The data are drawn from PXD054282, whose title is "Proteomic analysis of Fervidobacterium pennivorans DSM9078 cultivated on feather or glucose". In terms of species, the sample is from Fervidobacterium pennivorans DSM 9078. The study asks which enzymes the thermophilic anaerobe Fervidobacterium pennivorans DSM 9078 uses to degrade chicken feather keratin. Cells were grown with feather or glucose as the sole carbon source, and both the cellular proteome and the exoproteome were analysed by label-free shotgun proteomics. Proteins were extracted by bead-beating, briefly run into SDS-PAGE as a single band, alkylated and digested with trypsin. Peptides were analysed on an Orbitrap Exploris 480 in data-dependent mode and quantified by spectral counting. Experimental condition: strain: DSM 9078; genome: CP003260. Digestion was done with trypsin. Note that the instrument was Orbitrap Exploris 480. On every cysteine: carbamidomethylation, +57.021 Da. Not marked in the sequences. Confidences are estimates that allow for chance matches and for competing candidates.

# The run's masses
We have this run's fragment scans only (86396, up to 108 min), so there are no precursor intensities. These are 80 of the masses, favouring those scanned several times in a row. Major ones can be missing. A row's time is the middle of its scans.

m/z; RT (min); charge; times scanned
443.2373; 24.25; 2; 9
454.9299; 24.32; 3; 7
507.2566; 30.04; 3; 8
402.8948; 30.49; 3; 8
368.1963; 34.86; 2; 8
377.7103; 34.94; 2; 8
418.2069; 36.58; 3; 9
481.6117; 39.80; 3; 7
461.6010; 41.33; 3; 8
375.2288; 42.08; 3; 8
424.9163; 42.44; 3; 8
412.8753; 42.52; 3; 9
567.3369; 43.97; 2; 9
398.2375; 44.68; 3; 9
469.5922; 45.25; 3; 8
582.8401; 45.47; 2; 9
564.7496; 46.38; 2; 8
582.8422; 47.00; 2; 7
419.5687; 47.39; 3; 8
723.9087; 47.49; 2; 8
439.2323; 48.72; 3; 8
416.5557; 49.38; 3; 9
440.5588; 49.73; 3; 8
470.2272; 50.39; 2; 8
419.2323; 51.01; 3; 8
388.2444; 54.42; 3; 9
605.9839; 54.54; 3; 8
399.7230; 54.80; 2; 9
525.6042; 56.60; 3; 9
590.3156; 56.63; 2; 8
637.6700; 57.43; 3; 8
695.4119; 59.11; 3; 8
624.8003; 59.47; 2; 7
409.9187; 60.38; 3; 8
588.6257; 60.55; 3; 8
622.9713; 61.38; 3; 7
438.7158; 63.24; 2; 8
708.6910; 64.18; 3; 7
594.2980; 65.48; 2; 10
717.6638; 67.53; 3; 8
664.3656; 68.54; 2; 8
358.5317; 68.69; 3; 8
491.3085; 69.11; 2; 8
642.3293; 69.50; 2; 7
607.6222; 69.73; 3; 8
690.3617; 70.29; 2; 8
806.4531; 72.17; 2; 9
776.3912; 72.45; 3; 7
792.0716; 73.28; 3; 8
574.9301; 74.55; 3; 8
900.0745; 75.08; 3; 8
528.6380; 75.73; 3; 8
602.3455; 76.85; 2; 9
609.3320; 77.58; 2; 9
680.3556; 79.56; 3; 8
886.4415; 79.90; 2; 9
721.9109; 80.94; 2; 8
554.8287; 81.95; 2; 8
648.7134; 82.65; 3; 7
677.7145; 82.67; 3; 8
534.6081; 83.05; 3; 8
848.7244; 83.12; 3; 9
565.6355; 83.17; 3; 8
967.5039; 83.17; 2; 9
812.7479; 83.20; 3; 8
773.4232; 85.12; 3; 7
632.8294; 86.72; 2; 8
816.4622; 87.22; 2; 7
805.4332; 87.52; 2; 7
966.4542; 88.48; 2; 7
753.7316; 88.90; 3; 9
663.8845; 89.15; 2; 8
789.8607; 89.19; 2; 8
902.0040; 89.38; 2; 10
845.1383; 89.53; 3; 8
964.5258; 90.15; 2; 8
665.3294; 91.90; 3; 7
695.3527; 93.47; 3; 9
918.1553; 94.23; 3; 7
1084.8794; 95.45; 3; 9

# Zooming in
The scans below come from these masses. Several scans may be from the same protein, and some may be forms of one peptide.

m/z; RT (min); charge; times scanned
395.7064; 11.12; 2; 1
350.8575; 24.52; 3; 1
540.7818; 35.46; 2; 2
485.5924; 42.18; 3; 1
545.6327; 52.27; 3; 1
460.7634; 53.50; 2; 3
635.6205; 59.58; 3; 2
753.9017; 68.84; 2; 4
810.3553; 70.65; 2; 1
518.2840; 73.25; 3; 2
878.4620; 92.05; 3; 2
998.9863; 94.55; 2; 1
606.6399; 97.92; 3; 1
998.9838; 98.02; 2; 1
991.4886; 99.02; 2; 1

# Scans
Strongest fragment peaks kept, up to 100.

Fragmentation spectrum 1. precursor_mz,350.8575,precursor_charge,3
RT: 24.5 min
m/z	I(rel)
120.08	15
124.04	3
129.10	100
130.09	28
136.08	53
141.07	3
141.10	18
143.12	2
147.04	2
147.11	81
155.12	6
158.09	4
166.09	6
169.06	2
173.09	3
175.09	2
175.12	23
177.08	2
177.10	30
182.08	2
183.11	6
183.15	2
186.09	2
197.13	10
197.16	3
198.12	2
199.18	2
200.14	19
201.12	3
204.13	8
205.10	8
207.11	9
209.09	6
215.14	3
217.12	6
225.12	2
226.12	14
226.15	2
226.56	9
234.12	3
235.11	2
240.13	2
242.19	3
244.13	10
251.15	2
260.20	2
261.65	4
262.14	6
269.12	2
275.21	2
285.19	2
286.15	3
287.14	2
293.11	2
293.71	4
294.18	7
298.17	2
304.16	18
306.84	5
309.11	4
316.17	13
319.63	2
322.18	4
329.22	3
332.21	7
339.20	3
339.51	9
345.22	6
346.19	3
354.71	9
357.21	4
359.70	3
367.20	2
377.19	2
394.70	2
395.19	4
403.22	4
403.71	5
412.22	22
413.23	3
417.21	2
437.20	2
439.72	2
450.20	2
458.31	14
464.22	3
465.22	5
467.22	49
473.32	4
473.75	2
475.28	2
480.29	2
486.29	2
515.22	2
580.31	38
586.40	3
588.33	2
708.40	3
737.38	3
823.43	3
Peaks accounted for:
175.12	y1 +R
304.16	y2 +E
467.22	y3 +Y
234.12	y3++
580.31	y4 +I
708.40	y5 +K
354.71	y5++
823.43	y6 +D
412.22	y6++
158.09	y1-NH3
286.15	y2-H2O
287.14	y2-NH3
450.20	y3-NH3
346.19	y5-NH3++
403.22	y6-H2O++
403.71	y6-NH3++
200.14	a2
357.21	internal-IDK
136.08	Y immonium
Rank 1: NIDKIYER (prob. 0.99)

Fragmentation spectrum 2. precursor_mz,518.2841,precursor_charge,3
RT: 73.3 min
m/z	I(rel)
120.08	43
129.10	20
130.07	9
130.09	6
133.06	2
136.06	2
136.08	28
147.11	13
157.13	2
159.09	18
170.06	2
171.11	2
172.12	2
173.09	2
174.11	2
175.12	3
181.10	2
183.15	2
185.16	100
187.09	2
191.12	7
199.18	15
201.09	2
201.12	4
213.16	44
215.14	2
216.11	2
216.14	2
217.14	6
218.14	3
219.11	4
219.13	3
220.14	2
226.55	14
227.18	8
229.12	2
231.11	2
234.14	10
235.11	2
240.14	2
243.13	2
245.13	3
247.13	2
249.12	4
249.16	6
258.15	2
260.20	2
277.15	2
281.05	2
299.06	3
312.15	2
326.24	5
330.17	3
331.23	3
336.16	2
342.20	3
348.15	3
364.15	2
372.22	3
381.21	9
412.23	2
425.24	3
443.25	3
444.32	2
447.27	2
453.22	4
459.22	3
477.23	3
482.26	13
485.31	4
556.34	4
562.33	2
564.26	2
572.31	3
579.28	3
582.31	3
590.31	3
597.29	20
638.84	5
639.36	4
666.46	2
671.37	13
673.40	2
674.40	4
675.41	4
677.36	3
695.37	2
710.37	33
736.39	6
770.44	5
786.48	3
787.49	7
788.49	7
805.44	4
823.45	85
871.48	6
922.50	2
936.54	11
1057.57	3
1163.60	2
Peaks accounted for:
147.11	y1 +K
1163.60	y9
582.31	y9++
638.84	y10++ +I
277.15	b2 +YL
129.10	y1-H2O
130.09	y1-NH3
258.15	y2-H2O
372.22	b3-H2O
443.25	b7-NH3++
249.16	a2
120.08	F immonium
136.08	Y immonium
Rank 1: YLIENLRVFEEK (prob. 0.90)

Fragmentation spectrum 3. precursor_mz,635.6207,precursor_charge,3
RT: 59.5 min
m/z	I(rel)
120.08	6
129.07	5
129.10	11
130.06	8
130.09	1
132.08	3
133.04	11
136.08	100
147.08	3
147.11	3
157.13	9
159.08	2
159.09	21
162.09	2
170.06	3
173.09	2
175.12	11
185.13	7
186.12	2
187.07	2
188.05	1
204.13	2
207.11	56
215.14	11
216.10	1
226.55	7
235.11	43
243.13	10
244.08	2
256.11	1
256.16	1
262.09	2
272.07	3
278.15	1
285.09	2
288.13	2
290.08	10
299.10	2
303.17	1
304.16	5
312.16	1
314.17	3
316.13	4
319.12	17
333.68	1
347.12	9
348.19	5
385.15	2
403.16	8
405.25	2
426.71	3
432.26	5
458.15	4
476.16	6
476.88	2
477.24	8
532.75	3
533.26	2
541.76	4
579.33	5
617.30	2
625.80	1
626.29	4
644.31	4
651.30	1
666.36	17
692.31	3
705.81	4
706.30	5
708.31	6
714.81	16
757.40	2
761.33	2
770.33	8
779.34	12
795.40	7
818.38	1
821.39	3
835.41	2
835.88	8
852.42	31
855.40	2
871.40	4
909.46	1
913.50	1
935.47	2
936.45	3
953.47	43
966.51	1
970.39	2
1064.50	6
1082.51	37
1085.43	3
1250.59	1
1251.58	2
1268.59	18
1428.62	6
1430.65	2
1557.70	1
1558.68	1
Peaks accounted for:
175.12	y1 +R
304.16	y2 +E
432.26	y3 +K
579.33	y4 +F
666.36	y5 +S
333.68	y5++
795.40	y6 +E
852.42	y7 +G
426.71	y7++
953.47	y8 +T
1082.51	y9 +E
541.76	y9++
1268.59	y10 +W
1428.62	y11 +C
714.81	y11++
779.34	y12++ +E
835.88	y13++ +L
871.40	y14++ +A
235.11	b2 +YA
348.19	b3 +L
477.24	b4 +E
935.47	y8-H2O
1064.50	y9-H2O
532.75	y9-H2O++
1250.59	y10-H2O
625.80	y10-H2O++
626.29	y10-NH3++
705.81	y11-H2O++
706.30	y11-NH3++
770.33	y12-H2O++
207.11	a2
157.13	internal-AL-CO
159.08	internal-TG
185.13	internal-AL
187.07	internal-GE
215.14	internal-LE-CO
243.13	internal-LE
262.09	internal-EC-CO
272.07	internal-EC-H2O
288.13	internal-WE-CO
290.08	internal-EC
314.17	internal-ALE
316.13	internal-WE
319.12	internal-CW-CO
347.12	internal-CW
385.15	internal-LEC-H2O
403.16	internal-LEC
458.15	internal-ECW-H2O
476.16	internal-ECW
120.08	F immonium
133.04	C(cam) immonium
136.08	Y immonium
159.09	W immonium
1251.58	y10-H2O iso1
Rank 1: YALECWETGESFKER (prob. 0.99)

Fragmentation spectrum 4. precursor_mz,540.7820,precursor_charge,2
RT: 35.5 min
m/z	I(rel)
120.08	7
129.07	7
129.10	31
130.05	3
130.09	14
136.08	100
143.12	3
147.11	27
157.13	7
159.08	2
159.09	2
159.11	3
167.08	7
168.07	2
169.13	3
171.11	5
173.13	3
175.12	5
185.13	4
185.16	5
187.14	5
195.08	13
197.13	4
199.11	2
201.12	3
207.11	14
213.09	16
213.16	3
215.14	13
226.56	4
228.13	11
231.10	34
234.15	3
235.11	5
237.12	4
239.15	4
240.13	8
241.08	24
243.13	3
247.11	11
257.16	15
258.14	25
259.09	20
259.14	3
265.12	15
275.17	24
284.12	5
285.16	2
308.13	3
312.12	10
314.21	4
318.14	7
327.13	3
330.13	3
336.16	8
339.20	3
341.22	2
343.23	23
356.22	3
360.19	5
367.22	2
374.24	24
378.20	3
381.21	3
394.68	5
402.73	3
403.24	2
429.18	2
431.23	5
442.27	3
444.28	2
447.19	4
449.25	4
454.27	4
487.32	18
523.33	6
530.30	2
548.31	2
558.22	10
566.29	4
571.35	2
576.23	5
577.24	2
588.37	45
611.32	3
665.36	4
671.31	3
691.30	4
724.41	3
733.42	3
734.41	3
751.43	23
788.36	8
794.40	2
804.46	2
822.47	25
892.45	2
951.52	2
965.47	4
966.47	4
Peaks accounted for:
147.11	y1 +K
275.17	y2 +Q
374.24	y3 +V
487.32	y4 +L
588.37	y5 +T
751.43	y6 +Y
822.47	y7 +A
951.52	y8 +E
259.09	b2 +EE
330.13	b3 +A
129.10	y1-H2O
130.09	y1-NH3
257.16	y2-H2O
258.14	y2-NH3
571.35	y5-NH3
733.42	y6-H2O
734.41	y6-NH3
367.22	y6-H2O++
804.46	y7-H2O
402.73	y7-H2O++
241.08	b2-H2O
312.12	b3-H2O
576.23	b5-H2O
231.10	a2
185.16	internal-LV-CO
187.14	internal-TL-CO
197.13	internal-TL-H2O
207.11	internal-AY-CO
213.16	internal-LV
215.14	internal-TL
228.13	internal-VQ
235.11	internal-AY
237.12	internal-YT-CO
247.11	internal-YT-H2O
265.12	internal-YT
314.21	internal-TLV
318.14	internal-AYT-H2O
336.16	internal-AYT
341.22	internal-LVQ
360.19	internal-YTL-H2O
378.20	internal-YTL
442.27	internal-TLVQ
136.08	Y immonium
Rank 1: EEAYTLVQK (prob. 0.99)

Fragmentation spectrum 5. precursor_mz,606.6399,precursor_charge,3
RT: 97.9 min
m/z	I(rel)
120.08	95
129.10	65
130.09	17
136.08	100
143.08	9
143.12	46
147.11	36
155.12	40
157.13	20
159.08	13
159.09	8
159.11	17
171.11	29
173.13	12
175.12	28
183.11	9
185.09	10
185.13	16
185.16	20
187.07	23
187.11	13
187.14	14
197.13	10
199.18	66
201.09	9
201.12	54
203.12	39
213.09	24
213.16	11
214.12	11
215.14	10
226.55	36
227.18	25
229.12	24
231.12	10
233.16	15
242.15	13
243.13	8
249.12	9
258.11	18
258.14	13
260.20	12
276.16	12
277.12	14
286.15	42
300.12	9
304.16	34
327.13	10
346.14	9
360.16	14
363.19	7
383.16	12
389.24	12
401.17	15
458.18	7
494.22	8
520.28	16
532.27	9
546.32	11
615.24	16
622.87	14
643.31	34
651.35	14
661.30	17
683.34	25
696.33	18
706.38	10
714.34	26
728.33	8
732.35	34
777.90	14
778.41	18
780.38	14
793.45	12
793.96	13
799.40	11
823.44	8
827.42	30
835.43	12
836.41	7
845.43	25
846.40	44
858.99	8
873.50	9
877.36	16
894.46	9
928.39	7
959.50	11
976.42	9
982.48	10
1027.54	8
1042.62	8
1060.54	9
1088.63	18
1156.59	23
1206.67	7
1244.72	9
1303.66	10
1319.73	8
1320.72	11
Peaks accounted for:
147.11	y1 +K
276.16	y2 +E
389.24	y3 +L
520.28	y4 +M
683.34	y5 +Y
846.40	y6 +Y
959.50	y7 +I
1060.54	y8 +T
227.18	b2 +IL
129.10	y1-H2O
130.09	y1-NH3
258.14	y2-H2O
199.18	a2
300.12	internal-PDS
458.18	internal-YYM
136.08	Y immonium
Rank 1: ILPDSTMTIYYMLEK (prob. 0.99)

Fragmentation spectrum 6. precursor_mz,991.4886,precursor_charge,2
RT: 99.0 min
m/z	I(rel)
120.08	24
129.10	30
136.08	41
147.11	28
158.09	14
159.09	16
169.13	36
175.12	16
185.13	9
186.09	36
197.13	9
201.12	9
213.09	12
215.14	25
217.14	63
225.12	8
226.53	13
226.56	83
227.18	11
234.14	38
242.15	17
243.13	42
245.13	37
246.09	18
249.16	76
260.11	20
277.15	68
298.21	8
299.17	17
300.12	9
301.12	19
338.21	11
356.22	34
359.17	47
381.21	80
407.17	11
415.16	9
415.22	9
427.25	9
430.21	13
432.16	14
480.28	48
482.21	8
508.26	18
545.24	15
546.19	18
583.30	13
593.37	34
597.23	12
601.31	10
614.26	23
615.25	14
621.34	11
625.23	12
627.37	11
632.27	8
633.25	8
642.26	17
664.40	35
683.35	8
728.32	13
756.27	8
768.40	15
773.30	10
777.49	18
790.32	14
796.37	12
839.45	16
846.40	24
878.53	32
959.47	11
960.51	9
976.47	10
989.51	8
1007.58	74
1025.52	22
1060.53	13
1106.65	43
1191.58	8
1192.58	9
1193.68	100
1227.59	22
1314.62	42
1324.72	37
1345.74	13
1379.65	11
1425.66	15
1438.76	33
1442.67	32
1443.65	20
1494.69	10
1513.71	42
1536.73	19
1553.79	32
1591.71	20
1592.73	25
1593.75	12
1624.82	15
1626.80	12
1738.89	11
Peaks accounted for:
147.11	y1 +K
683.35	y5
846.40	y6 +Y
1060.53	y8 +TI
1191.58	y9 +M
1379.65	y11 +ST
1494.69	y12 +D
796.37	y13++ +P
277.15	b2 +YI
1592.73	b13
129.10	y1-H2O
249.16	a2
136.08	Y immonium
1192.58	y9 iso1
Rank 1: YILPDSTMTIYYMLEK isolated at M+1 (prob. 0.90)

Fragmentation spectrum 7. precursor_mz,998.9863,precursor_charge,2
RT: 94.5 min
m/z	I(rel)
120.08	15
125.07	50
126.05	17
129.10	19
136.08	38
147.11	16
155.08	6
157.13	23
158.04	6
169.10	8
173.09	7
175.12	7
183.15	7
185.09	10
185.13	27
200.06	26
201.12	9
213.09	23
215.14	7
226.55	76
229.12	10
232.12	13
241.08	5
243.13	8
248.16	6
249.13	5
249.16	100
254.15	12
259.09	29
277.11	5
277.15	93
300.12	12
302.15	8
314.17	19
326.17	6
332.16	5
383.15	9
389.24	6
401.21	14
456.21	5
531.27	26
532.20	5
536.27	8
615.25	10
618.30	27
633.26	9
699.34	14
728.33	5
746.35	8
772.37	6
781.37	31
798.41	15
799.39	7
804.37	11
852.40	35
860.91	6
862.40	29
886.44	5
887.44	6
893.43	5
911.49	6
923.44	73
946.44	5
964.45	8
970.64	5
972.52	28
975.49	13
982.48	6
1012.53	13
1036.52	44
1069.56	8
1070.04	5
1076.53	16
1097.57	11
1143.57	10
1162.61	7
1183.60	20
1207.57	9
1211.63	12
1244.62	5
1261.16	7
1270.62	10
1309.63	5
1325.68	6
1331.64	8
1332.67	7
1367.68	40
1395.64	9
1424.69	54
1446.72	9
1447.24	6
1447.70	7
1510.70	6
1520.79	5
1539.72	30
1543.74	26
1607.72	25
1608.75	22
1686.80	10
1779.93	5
Relative to scan 5, this peptide measures about 179.06 Da heavier. The peaks in common include that scan's y1 and y3. Moved by the same mass: scan 5's y4 to 699.34 (y5 here), y5 to 862.40 (y6 here).
Peaks accounted for:
147.11	y1 +K
389.24	y3 +LE
536.27	y4 +M(ox)
699.34	y5 +Y
862.40	y6 +Y
975.49	y7 +I
1076.53	y8 +T
1207.57	y9 +M
1395.64	y11 +ST
1510.70	y12 +D
1607.72	y13 +P
804.37	y13++
860.91	y14++ +L
277.15	b2 +YI
1608.75	b13
129.10	y1-H2O
798.41	y6-CH4SO
911.49	y7-CH4SO
1012.53	y8-CH4SO
1143.57	y9-CH4SO
1244.62	y10-CH4SO
1543.74	y13-CH4SO
772.37	y13-CH4SO++
852.40	y14-NH3++
249.16	a2
300.12	internal-PDS
326.17	internal-LPD
532.20	internal-PDSTM
136.08	Y immonium
Rank 1: YILPDSTMTIYYM(ox)LEK (prob. 0.99)

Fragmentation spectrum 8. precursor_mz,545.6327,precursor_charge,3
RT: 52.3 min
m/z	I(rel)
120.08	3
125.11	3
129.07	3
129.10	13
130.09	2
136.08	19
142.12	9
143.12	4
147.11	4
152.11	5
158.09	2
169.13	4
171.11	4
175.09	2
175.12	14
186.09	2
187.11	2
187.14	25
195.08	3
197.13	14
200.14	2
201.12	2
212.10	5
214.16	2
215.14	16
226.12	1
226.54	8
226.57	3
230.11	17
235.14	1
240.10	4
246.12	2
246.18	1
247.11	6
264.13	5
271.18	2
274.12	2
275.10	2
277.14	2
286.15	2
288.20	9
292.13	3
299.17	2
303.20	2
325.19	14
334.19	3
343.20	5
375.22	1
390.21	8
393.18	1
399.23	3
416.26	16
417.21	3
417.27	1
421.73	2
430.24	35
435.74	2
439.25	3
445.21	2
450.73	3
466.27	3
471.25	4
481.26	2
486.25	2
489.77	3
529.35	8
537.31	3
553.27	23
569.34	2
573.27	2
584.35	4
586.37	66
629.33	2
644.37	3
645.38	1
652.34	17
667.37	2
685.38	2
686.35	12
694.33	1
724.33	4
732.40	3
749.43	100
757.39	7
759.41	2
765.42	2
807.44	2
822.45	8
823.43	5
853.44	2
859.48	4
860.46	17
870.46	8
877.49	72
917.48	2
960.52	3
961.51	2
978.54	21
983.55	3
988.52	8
Peaks accounted for:
175.12	y1 +R
390.21	y3 +SQ
553.27	y4 +Y
277.14	y4++
652.34	y5 +V
765.42	y6 +L
822.45	y7 +G
471.25	b4
584.35	b5 +I
685.38	b6 +T
343.20	b6++
870.46	b8 +QG
435.74	b8++
983.55	b9 +L
158.09	y1-NH3
286.15	y2-NH3
226.12	b2-NH3
667.37	b6-H2O
334.19	b6-H2O++
853.44	b8-NH3
136.08	Y immonium
Rank 1: KNIDITQGLVYSQR (prob. 0.99)
Likely co-fragmented peptide: LTQYGLQLR (2+, m/z 546.31): b2 215.14, y2 288.20, y3 416.26, y4 529.35, y5 586.37, y6 749.43, y7 877.49, y8 978.54

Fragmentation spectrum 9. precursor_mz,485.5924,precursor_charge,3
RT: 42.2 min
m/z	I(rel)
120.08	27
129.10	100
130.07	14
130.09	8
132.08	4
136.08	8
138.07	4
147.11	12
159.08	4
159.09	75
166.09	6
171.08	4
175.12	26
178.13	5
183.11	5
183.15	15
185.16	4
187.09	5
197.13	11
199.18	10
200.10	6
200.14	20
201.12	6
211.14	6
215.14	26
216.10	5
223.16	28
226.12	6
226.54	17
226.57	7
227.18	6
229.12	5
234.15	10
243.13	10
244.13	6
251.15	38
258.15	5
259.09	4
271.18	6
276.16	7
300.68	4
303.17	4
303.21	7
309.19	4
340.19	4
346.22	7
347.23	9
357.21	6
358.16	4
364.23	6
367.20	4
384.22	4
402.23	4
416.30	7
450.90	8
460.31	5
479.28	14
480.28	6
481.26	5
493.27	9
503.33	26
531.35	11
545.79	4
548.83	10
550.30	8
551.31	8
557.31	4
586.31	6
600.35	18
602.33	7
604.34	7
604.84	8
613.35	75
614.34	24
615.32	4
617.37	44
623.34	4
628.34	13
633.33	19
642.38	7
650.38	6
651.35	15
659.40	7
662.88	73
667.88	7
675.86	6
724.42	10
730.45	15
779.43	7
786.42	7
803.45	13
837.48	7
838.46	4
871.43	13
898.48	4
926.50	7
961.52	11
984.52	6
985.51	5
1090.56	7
Peaks accounted for:
147.11	y1 +K
276.16	y2 +E
871.43	y6
984.52	y7 +I
129.10	y1-H2O
130.09	y1-NH3
258.15	y2-H2O
200.14	a2
120.08	F immonium
136.08	Y immonium
Rank 1: NIDKIYERFEK (prob. 0.90)
Likely co-fragmented peptide: HLLEGTWNSLKR (3+, m/z 485.27): y1 175.12, b2 251.15, y2 303.21, b3 364.23, y3 416.30, b4 493.27, y4 503.33, b5 550.30, y5 617.37, b6 651.35, y6 803.45, y8 961.52, y9 1090.56

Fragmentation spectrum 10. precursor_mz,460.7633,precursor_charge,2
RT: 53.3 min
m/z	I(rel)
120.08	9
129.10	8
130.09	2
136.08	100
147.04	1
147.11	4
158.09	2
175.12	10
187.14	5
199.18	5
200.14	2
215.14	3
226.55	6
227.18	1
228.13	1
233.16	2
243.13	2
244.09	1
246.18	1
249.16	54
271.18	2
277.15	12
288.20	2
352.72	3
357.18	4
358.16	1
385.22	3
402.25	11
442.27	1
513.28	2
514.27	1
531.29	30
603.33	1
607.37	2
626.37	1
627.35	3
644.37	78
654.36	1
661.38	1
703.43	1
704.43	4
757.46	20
Peaks accounted for:
175.12	y1 +R
288.20	y2 +L
402.25	y3 +N
531.29	y4 +E
644.37	y5 +I
757.46	y6 +L
277.15	b2 +YL
158.09	y1-NH3
271.18	y2-NH3
385.22	y3-NH3
513.28	y4-H2O
626.37	y5-H2O
627.35	y5-NH3
249.16	a2
199.18	internal-LI-CO
200.14	internal-NL-CO
215.14	internal-IE-CO
227.18	internal-LI
228.13	internal-NL
243.13	internal-IE
244.09	internal-EN
357.18	internal-IEN
136.08	Y immonium
Rank 1: YLIENLR (prob. 0.99)

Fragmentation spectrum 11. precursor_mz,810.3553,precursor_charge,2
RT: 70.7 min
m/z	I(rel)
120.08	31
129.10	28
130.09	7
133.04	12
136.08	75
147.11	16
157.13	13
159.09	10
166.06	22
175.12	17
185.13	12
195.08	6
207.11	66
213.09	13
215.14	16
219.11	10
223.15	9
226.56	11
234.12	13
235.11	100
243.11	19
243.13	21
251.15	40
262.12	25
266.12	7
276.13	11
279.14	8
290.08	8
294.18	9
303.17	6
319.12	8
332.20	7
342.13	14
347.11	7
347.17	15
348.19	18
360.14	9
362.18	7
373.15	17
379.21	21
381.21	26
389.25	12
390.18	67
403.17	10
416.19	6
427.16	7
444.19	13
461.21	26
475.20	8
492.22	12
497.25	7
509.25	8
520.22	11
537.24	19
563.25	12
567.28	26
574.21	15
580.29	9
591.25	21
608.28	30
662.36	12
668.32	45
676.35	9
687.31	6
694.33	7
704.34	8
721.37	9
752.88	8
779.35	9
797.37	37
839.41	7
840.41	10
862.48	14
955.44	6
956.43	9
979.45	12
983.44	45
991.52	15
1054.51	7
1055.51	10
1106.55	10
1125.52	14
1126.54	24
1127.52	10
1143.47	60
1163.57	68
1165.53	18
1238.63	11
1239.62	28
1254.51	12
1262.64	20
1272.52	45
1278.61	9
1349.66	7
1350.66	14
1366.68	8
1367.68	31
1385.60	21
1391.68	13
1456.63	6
Relative to scan 3, this peptide measures about 285.14 Da lighter. Recurring here: that scan's b2 and b3. Shifted by that mass: scan 3's y3 to 147.11 (y1 here), y4 to 294.18 (y2 here), y5 to 381.21 (y3 here), y7 to 567.28 (y5 here), y8 to 668.32 (y6 here).
Peaks accounted for:
147.11	y1 +K
294.18	y2 +F
381.21	y3 +S
567.28	y5 +GE
668.32	y6 +T
797.37	y7 +E
983.44	y8 +W
492.22	y8++
1143.47	y9 +C
1272.52	y10 +E
1385.60	y11 +L
1456.63	y12 +A
235.11	b2 +YA
348.19	b3 +L
129.10	y1-H2O
130.09	y1-NH3
779.35	y7-H2O
390.18	y7-H2O++
1254.51	y10-H2O
207.11	a2
157.13	internal-AL-CO
185.13	internal-AL
215.14	internal-LE-CO
243.13	internal-LE
290.08	internal-EC
319.12	internal-CW-CO
347.11	internal-CW
403.17	internal-LEC
120.08	F immonium
133.04	C(cam) immonium
136.08	Y immonium
159.09	W immonium
Rank 1: YALECWETGESFK (prob. 0.99)

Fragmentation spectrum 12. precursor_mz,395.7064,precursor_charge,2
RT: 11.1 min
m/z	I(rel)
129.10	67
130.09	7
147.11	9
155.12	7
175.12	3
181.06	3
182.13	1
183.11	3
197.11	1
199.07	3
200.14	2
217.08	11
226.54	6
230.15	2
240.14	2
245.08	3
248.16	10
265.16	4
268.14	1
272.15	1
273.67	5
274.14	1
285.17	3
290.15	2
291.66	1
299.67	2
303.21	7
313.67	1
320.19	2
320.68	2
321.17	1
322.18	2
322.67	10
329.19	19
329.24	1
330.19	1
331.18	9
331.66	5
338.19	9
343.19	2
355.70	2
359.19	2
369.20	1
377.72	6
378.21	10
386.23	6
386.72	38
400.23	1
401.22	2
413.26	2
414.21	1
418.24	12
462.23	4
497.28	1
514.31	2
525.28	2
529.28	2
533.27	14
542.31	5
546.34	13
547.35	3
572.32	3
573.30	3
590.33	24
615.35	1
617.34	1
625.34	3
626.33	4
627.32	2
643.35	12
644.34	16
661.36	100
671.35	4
Peaks accounted for:
175.12	y1 +R
303.21	y2 +K
546.34	y5 +AAT
273.67	y5++
661.36	y6 +D
331.18	y6++
245.08	b2 +ED
643.35	y6-H2O
644.34	y6-NH3
322.18	y6-H2O++
322.67	y6-NH3++
217.08	a2
Rank 1: EDAATKR (prob. 0.65)

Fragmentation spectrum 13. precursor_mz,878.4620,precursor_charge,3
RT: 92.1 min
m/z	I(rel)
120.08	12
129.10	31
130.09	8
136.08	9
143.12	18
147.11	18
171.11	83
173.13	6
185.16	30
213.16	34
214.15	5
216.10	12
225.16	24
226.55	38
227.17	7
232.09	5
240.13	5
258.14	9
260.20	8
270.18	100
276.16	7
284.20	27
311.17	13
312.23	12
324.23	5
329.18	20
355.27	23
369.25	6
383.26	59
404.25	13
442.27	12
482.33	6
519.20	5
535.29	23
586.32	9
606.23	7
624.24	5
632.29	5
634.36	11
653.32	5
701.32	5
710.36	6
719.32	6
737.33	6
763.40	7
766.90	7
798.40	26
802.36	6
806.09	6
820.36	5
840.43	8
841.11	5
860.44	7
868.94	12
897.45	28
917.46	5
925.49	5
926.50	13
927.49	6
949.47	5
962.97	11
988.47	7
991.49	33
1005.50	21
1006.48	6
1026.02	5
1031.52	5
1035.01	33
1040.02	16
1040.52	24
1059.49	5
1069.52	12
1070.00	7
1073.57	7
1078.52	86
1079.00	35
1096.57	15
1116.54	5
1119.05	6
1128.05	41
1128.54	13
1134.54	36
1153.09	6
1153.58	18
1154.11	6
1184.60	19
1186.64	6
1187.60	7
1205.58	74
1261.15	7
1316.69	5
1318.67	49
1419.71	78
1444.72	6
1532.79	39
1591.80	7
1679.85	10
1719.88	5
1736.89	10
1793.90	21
Peaks accounted for:
147.11	y1 +K
260.20	y2 +L
586.32	y4 +YY
798.40	y6 +PD
926.50	y7 +K
1073.57	y8 +F
1186.64	y9 +L
1444.72	y11 +EE
1591.80	y12 +F
1719.88	y13 +K
860.44	y13++
1040.02	y16++ +TEE
1096.57	y17++ +I
1153.09	y18++ +L
329.18	b3 +ISQ
442.27	b4 +L
1318.67	b11
1187.60	b19++
129.10	y1-H2O
130.09	y1-NH3
1031.52	y16-NH3++
311.17	b3-H2O
897.45	b8-NH3
173.13	a2
120.08	F immonium
136.08	Y immonium
1040.52	y16++ iso1
Rank 1: ISQLITEEKFEELFKPDYYLK (prob. 0.99)

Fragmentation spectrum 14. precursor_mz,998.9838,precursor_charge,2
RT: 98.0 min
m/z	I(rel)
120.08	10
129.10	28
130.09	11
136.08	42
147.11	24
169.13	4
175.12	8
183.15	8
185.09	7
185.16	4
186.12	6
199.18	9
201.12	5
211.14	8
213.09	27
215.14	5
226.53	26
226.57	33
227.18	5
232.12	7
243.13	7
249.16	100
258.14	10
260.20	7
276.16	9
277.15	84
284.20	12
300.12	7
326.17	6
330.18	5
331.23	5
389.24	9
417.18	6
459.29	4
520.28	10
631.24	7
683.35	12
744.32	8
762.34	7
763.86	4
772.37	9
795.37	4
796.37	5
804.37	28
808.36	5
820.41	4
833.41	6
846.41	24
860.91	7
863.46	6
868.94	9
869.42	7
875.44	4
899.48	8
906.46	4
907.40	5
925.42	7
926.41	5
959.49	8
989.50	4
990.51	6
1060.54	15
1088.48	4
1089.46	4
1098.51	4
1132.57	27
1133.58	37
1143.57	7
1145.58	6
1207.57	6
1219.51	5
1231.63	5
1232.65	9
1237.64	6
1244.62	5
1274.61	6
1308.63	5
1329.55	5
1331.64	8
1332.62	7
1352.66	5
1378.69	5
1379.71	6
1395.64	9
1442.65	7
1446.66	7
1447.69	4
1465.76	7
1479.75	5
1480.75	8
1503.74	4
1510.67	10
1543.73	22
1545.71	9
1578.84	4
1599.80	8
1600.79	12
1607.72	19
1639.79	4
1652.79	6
The same precursor as scan 7, but 3 min later. A modification may sit on another residue here, which would move the fragments between the two sites. The peaks in common include that scan's y1, y3, y9, y11, y12, y13, y13++ and y14++.
Peaks accounted for:
147.11	y1 +K
276.16	y2 +E
389.24	y3 +L
520.28	y4 +M
683.35	y5 +Y
846.41	y6 +Y
959.49	y7 +I
1060.54	y8 +T
1207.57	y9 +M(ox)
1308.63	y10 +T
1395.64	y11 +S
1510.67	y12 +D
1607.72	y13 +P
804.37	y13++
860.91	y14++ +L
277.15	b2 +YI
129.10	y1-H2O
130.09	y1-NH3
258.14	y2-H2O
1143.57	y9-CH4SO
1244.62	y10-CH4SO
1543.73	y13-CH4SO
772.37	y13-CH4SO++
795.37	y13-H2O++
249.16	a2
183.15	internal-LP-CO
185.09	internal-PD-CO
199.18	internal-IL-CO
211.14	internal-LP
213.09	internal-PD
215.14	internal-TI
227.18	internal-IL
243.13	internal-LE
300.12	internal-PDS
326.17	internal-LPD
136.08	Y immonium
Rank 1: YILPDSTM(ox)TIYYMLEK (prob. 0.99)

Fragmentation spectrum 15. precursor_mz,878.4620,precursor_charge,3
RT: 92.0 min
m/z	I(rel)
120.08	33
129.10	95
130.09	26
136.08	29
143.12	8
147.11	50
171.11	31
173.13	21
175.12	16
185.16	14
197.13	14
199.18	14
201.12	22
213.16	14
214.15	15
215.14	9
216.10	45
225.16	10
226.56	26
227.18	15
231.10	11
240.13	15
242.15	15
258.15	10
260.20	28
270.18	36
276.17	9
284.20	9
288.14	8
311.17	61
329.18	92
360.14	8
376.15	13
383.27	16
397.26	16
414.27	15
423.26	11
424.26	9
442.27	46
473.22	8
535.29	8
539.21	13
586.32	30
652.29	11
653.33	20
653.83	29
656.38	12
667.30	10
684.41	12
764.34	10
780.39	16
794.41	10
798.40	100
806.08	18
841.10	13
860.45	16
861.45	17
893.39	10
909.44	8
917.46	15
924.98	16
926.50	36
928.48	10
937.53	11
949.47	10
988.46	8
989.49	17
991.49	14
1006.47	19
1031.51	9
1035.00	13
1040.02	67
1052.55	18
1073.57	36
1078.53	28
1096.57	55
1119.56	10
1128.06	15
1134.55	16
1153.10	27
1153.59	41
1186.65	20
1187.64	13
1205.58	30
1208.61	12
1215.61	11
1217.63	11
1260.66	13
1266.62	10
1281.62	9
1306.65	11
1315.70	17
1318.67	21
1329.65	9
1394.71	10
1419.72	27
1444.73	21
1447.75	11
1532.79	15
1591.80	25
Same precursor as scan 13 and at about the same time. Shared peaks include that scan's y8, y9, y11, y12, y13++, y16++, y17++ and y18++.
Peaks accounted for:
147.11	y1 +K
260.20	y2 +L
423.26	y3 +Y
586.32	y4 +Y
798.40	y6 +PD
926.50	y7 +K
1073.57	y8 +F
1186.65	y9 +L
1315.70	y10 +E
1444.73	y11 +E
1591.80	y12 +F
860.45	y13++ +K
924.98	y14++ +E
989.49	y15++ +E
1040.02	y16++ +T
1096.57	y17++ +I
1153.10	y18++ +L
1260.66	y20++ +SQ
201.12	b2 +IS
329.18	b3 +Q
442.27	b4 +L
1447.75	b12
129.10	y1-H2O
130.09	y1-NH3
780.39	y6-H2O
1031.51	y16-NH3++
1208.61	y19-NH3++
311.17	b3-H2O
424.26	b4-H2O
173.13	a2
414.27	a4
197.13	internal-IT-H2O
199.18	internal-LI-CO
214.15	internal-QL-CO
215.14	internal-IT
216.10	internal-SQ
227.18	internal-LI
231.10	internal-TE
240.13	internal-EK-H2O
242.15	internal-QL
258.15	internal-EK
276.17	internal-KF
360.14	internal-TEE
376.15	internal-PDY
473.22	internal-ITEE
539.21	internal-PDYY
652.29	internal-PDYYL
120.08	F immonium
136.08	Y immonium
Rank 1: ISQLITEEKFEELFKPDYYLK (prob. 0.99)

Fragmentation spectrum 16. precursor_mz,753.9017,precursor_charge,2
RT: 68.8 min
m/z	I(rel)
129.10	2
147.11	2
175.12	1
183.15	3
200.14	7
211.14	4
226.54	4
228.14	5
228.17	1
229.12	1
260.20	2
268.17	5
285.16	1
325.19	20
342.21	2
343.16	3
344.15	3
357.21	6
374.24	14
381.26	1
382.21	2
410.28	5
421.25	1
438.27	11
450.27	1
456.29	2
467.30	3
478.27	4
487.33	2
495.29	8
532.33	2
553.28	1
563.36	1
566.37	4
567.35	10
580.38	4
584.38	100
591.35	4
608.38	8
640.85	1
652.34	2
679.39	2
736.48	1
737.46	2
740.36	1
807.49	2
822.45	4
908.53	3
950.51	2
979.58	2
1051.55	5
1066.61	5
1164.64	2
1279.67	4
Relative to scan 8, this peptide measures about 128.09 Da lighter. Shared peaks include that scan's y1, y4, y5 and y7. Moved by the same mass: scan 8's b4 to 343.16 (b3 here).
Peaks accounted for:
175.12	y1 +R
553.28	y4 +YSQ
652.34	y5 +V
822.45	y7 +GL
950.51	y8 +Q
1051.55	y9 +T
1164.64	y10 +I
1279.67	y11 +D
228.14	b2 +NI
343.16	b3 +D
200.14	a2
Rank 1: NIDITQGLVYSQR (prob. 0.90)

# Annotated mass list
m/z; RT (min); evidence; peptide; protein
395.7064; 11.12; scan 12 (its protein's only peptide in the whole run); EDAATKR (uncertain); cas10, if the peptide is right (rests on one peptide)
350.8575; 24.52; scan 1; NIDKIYER; Adenylosuccinate lyase (H9UEU3)
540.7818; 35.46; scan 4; EEAYTLVQK; Adenylosuccinate lyase (H9UEU3)
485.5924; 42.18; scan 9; NIDKIYERFEK; Adenylosuccinate lyase (H9UEU3)
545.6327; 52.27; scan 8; KNIDITQGLVYSQR; Adenylosuccinate lyase (H9UEU3)
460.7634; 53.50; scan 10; YLIENLR; Adenylosuccinate lyase (H9UEU3)
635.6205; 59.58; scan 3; YALECWETGESFKER; Adenylosuccinate lyase (H9UEU3)
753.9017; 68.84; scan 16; NIDITQGLVYSQR; Adenylosuccinate lyase (H9UEU3)
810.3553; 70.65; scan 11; YALECWETGESFK; Adenylosuccinate lyase (H9UEU3)
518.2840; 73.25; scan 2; YLIENLRVFEEK; Adenylosuccinate lyase (H9UEU3)
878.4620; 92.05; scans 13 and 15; ISQLITEEKFEELFKPDYYLK; Adenylosuccinate lyase (H9UEU3)
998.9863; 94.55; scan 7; YILPDSTMTIYYM(ox)LEK; Adenylosuccinate lyase (H9UEU3)
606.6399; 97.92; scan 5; ILPDSTMTIYYMLEK; Adenylosuccinate lyase (H9UEU3)
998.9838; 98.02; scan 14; YILPDSTM(ox)TIYYMLEK; Adenylosuccinate lyase (H9UEU3)
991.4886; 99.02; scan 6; YILPDSTMTIYYMLEK isolated at M+1; Adenylosuccinate lyase (H9UEU3)

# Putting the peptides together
- Scans 1, 2, 3, 4, 5, 6, 7, 8, 9, 10, 11, 13, 14, 15 and 16: 12 peptides of Adenylosuccinate lyase (Ferpe_1988, H9UEU3). These scans cover residues 311-326, 329-340, 343-356, 369-392 and 399-430 of its 431 residues.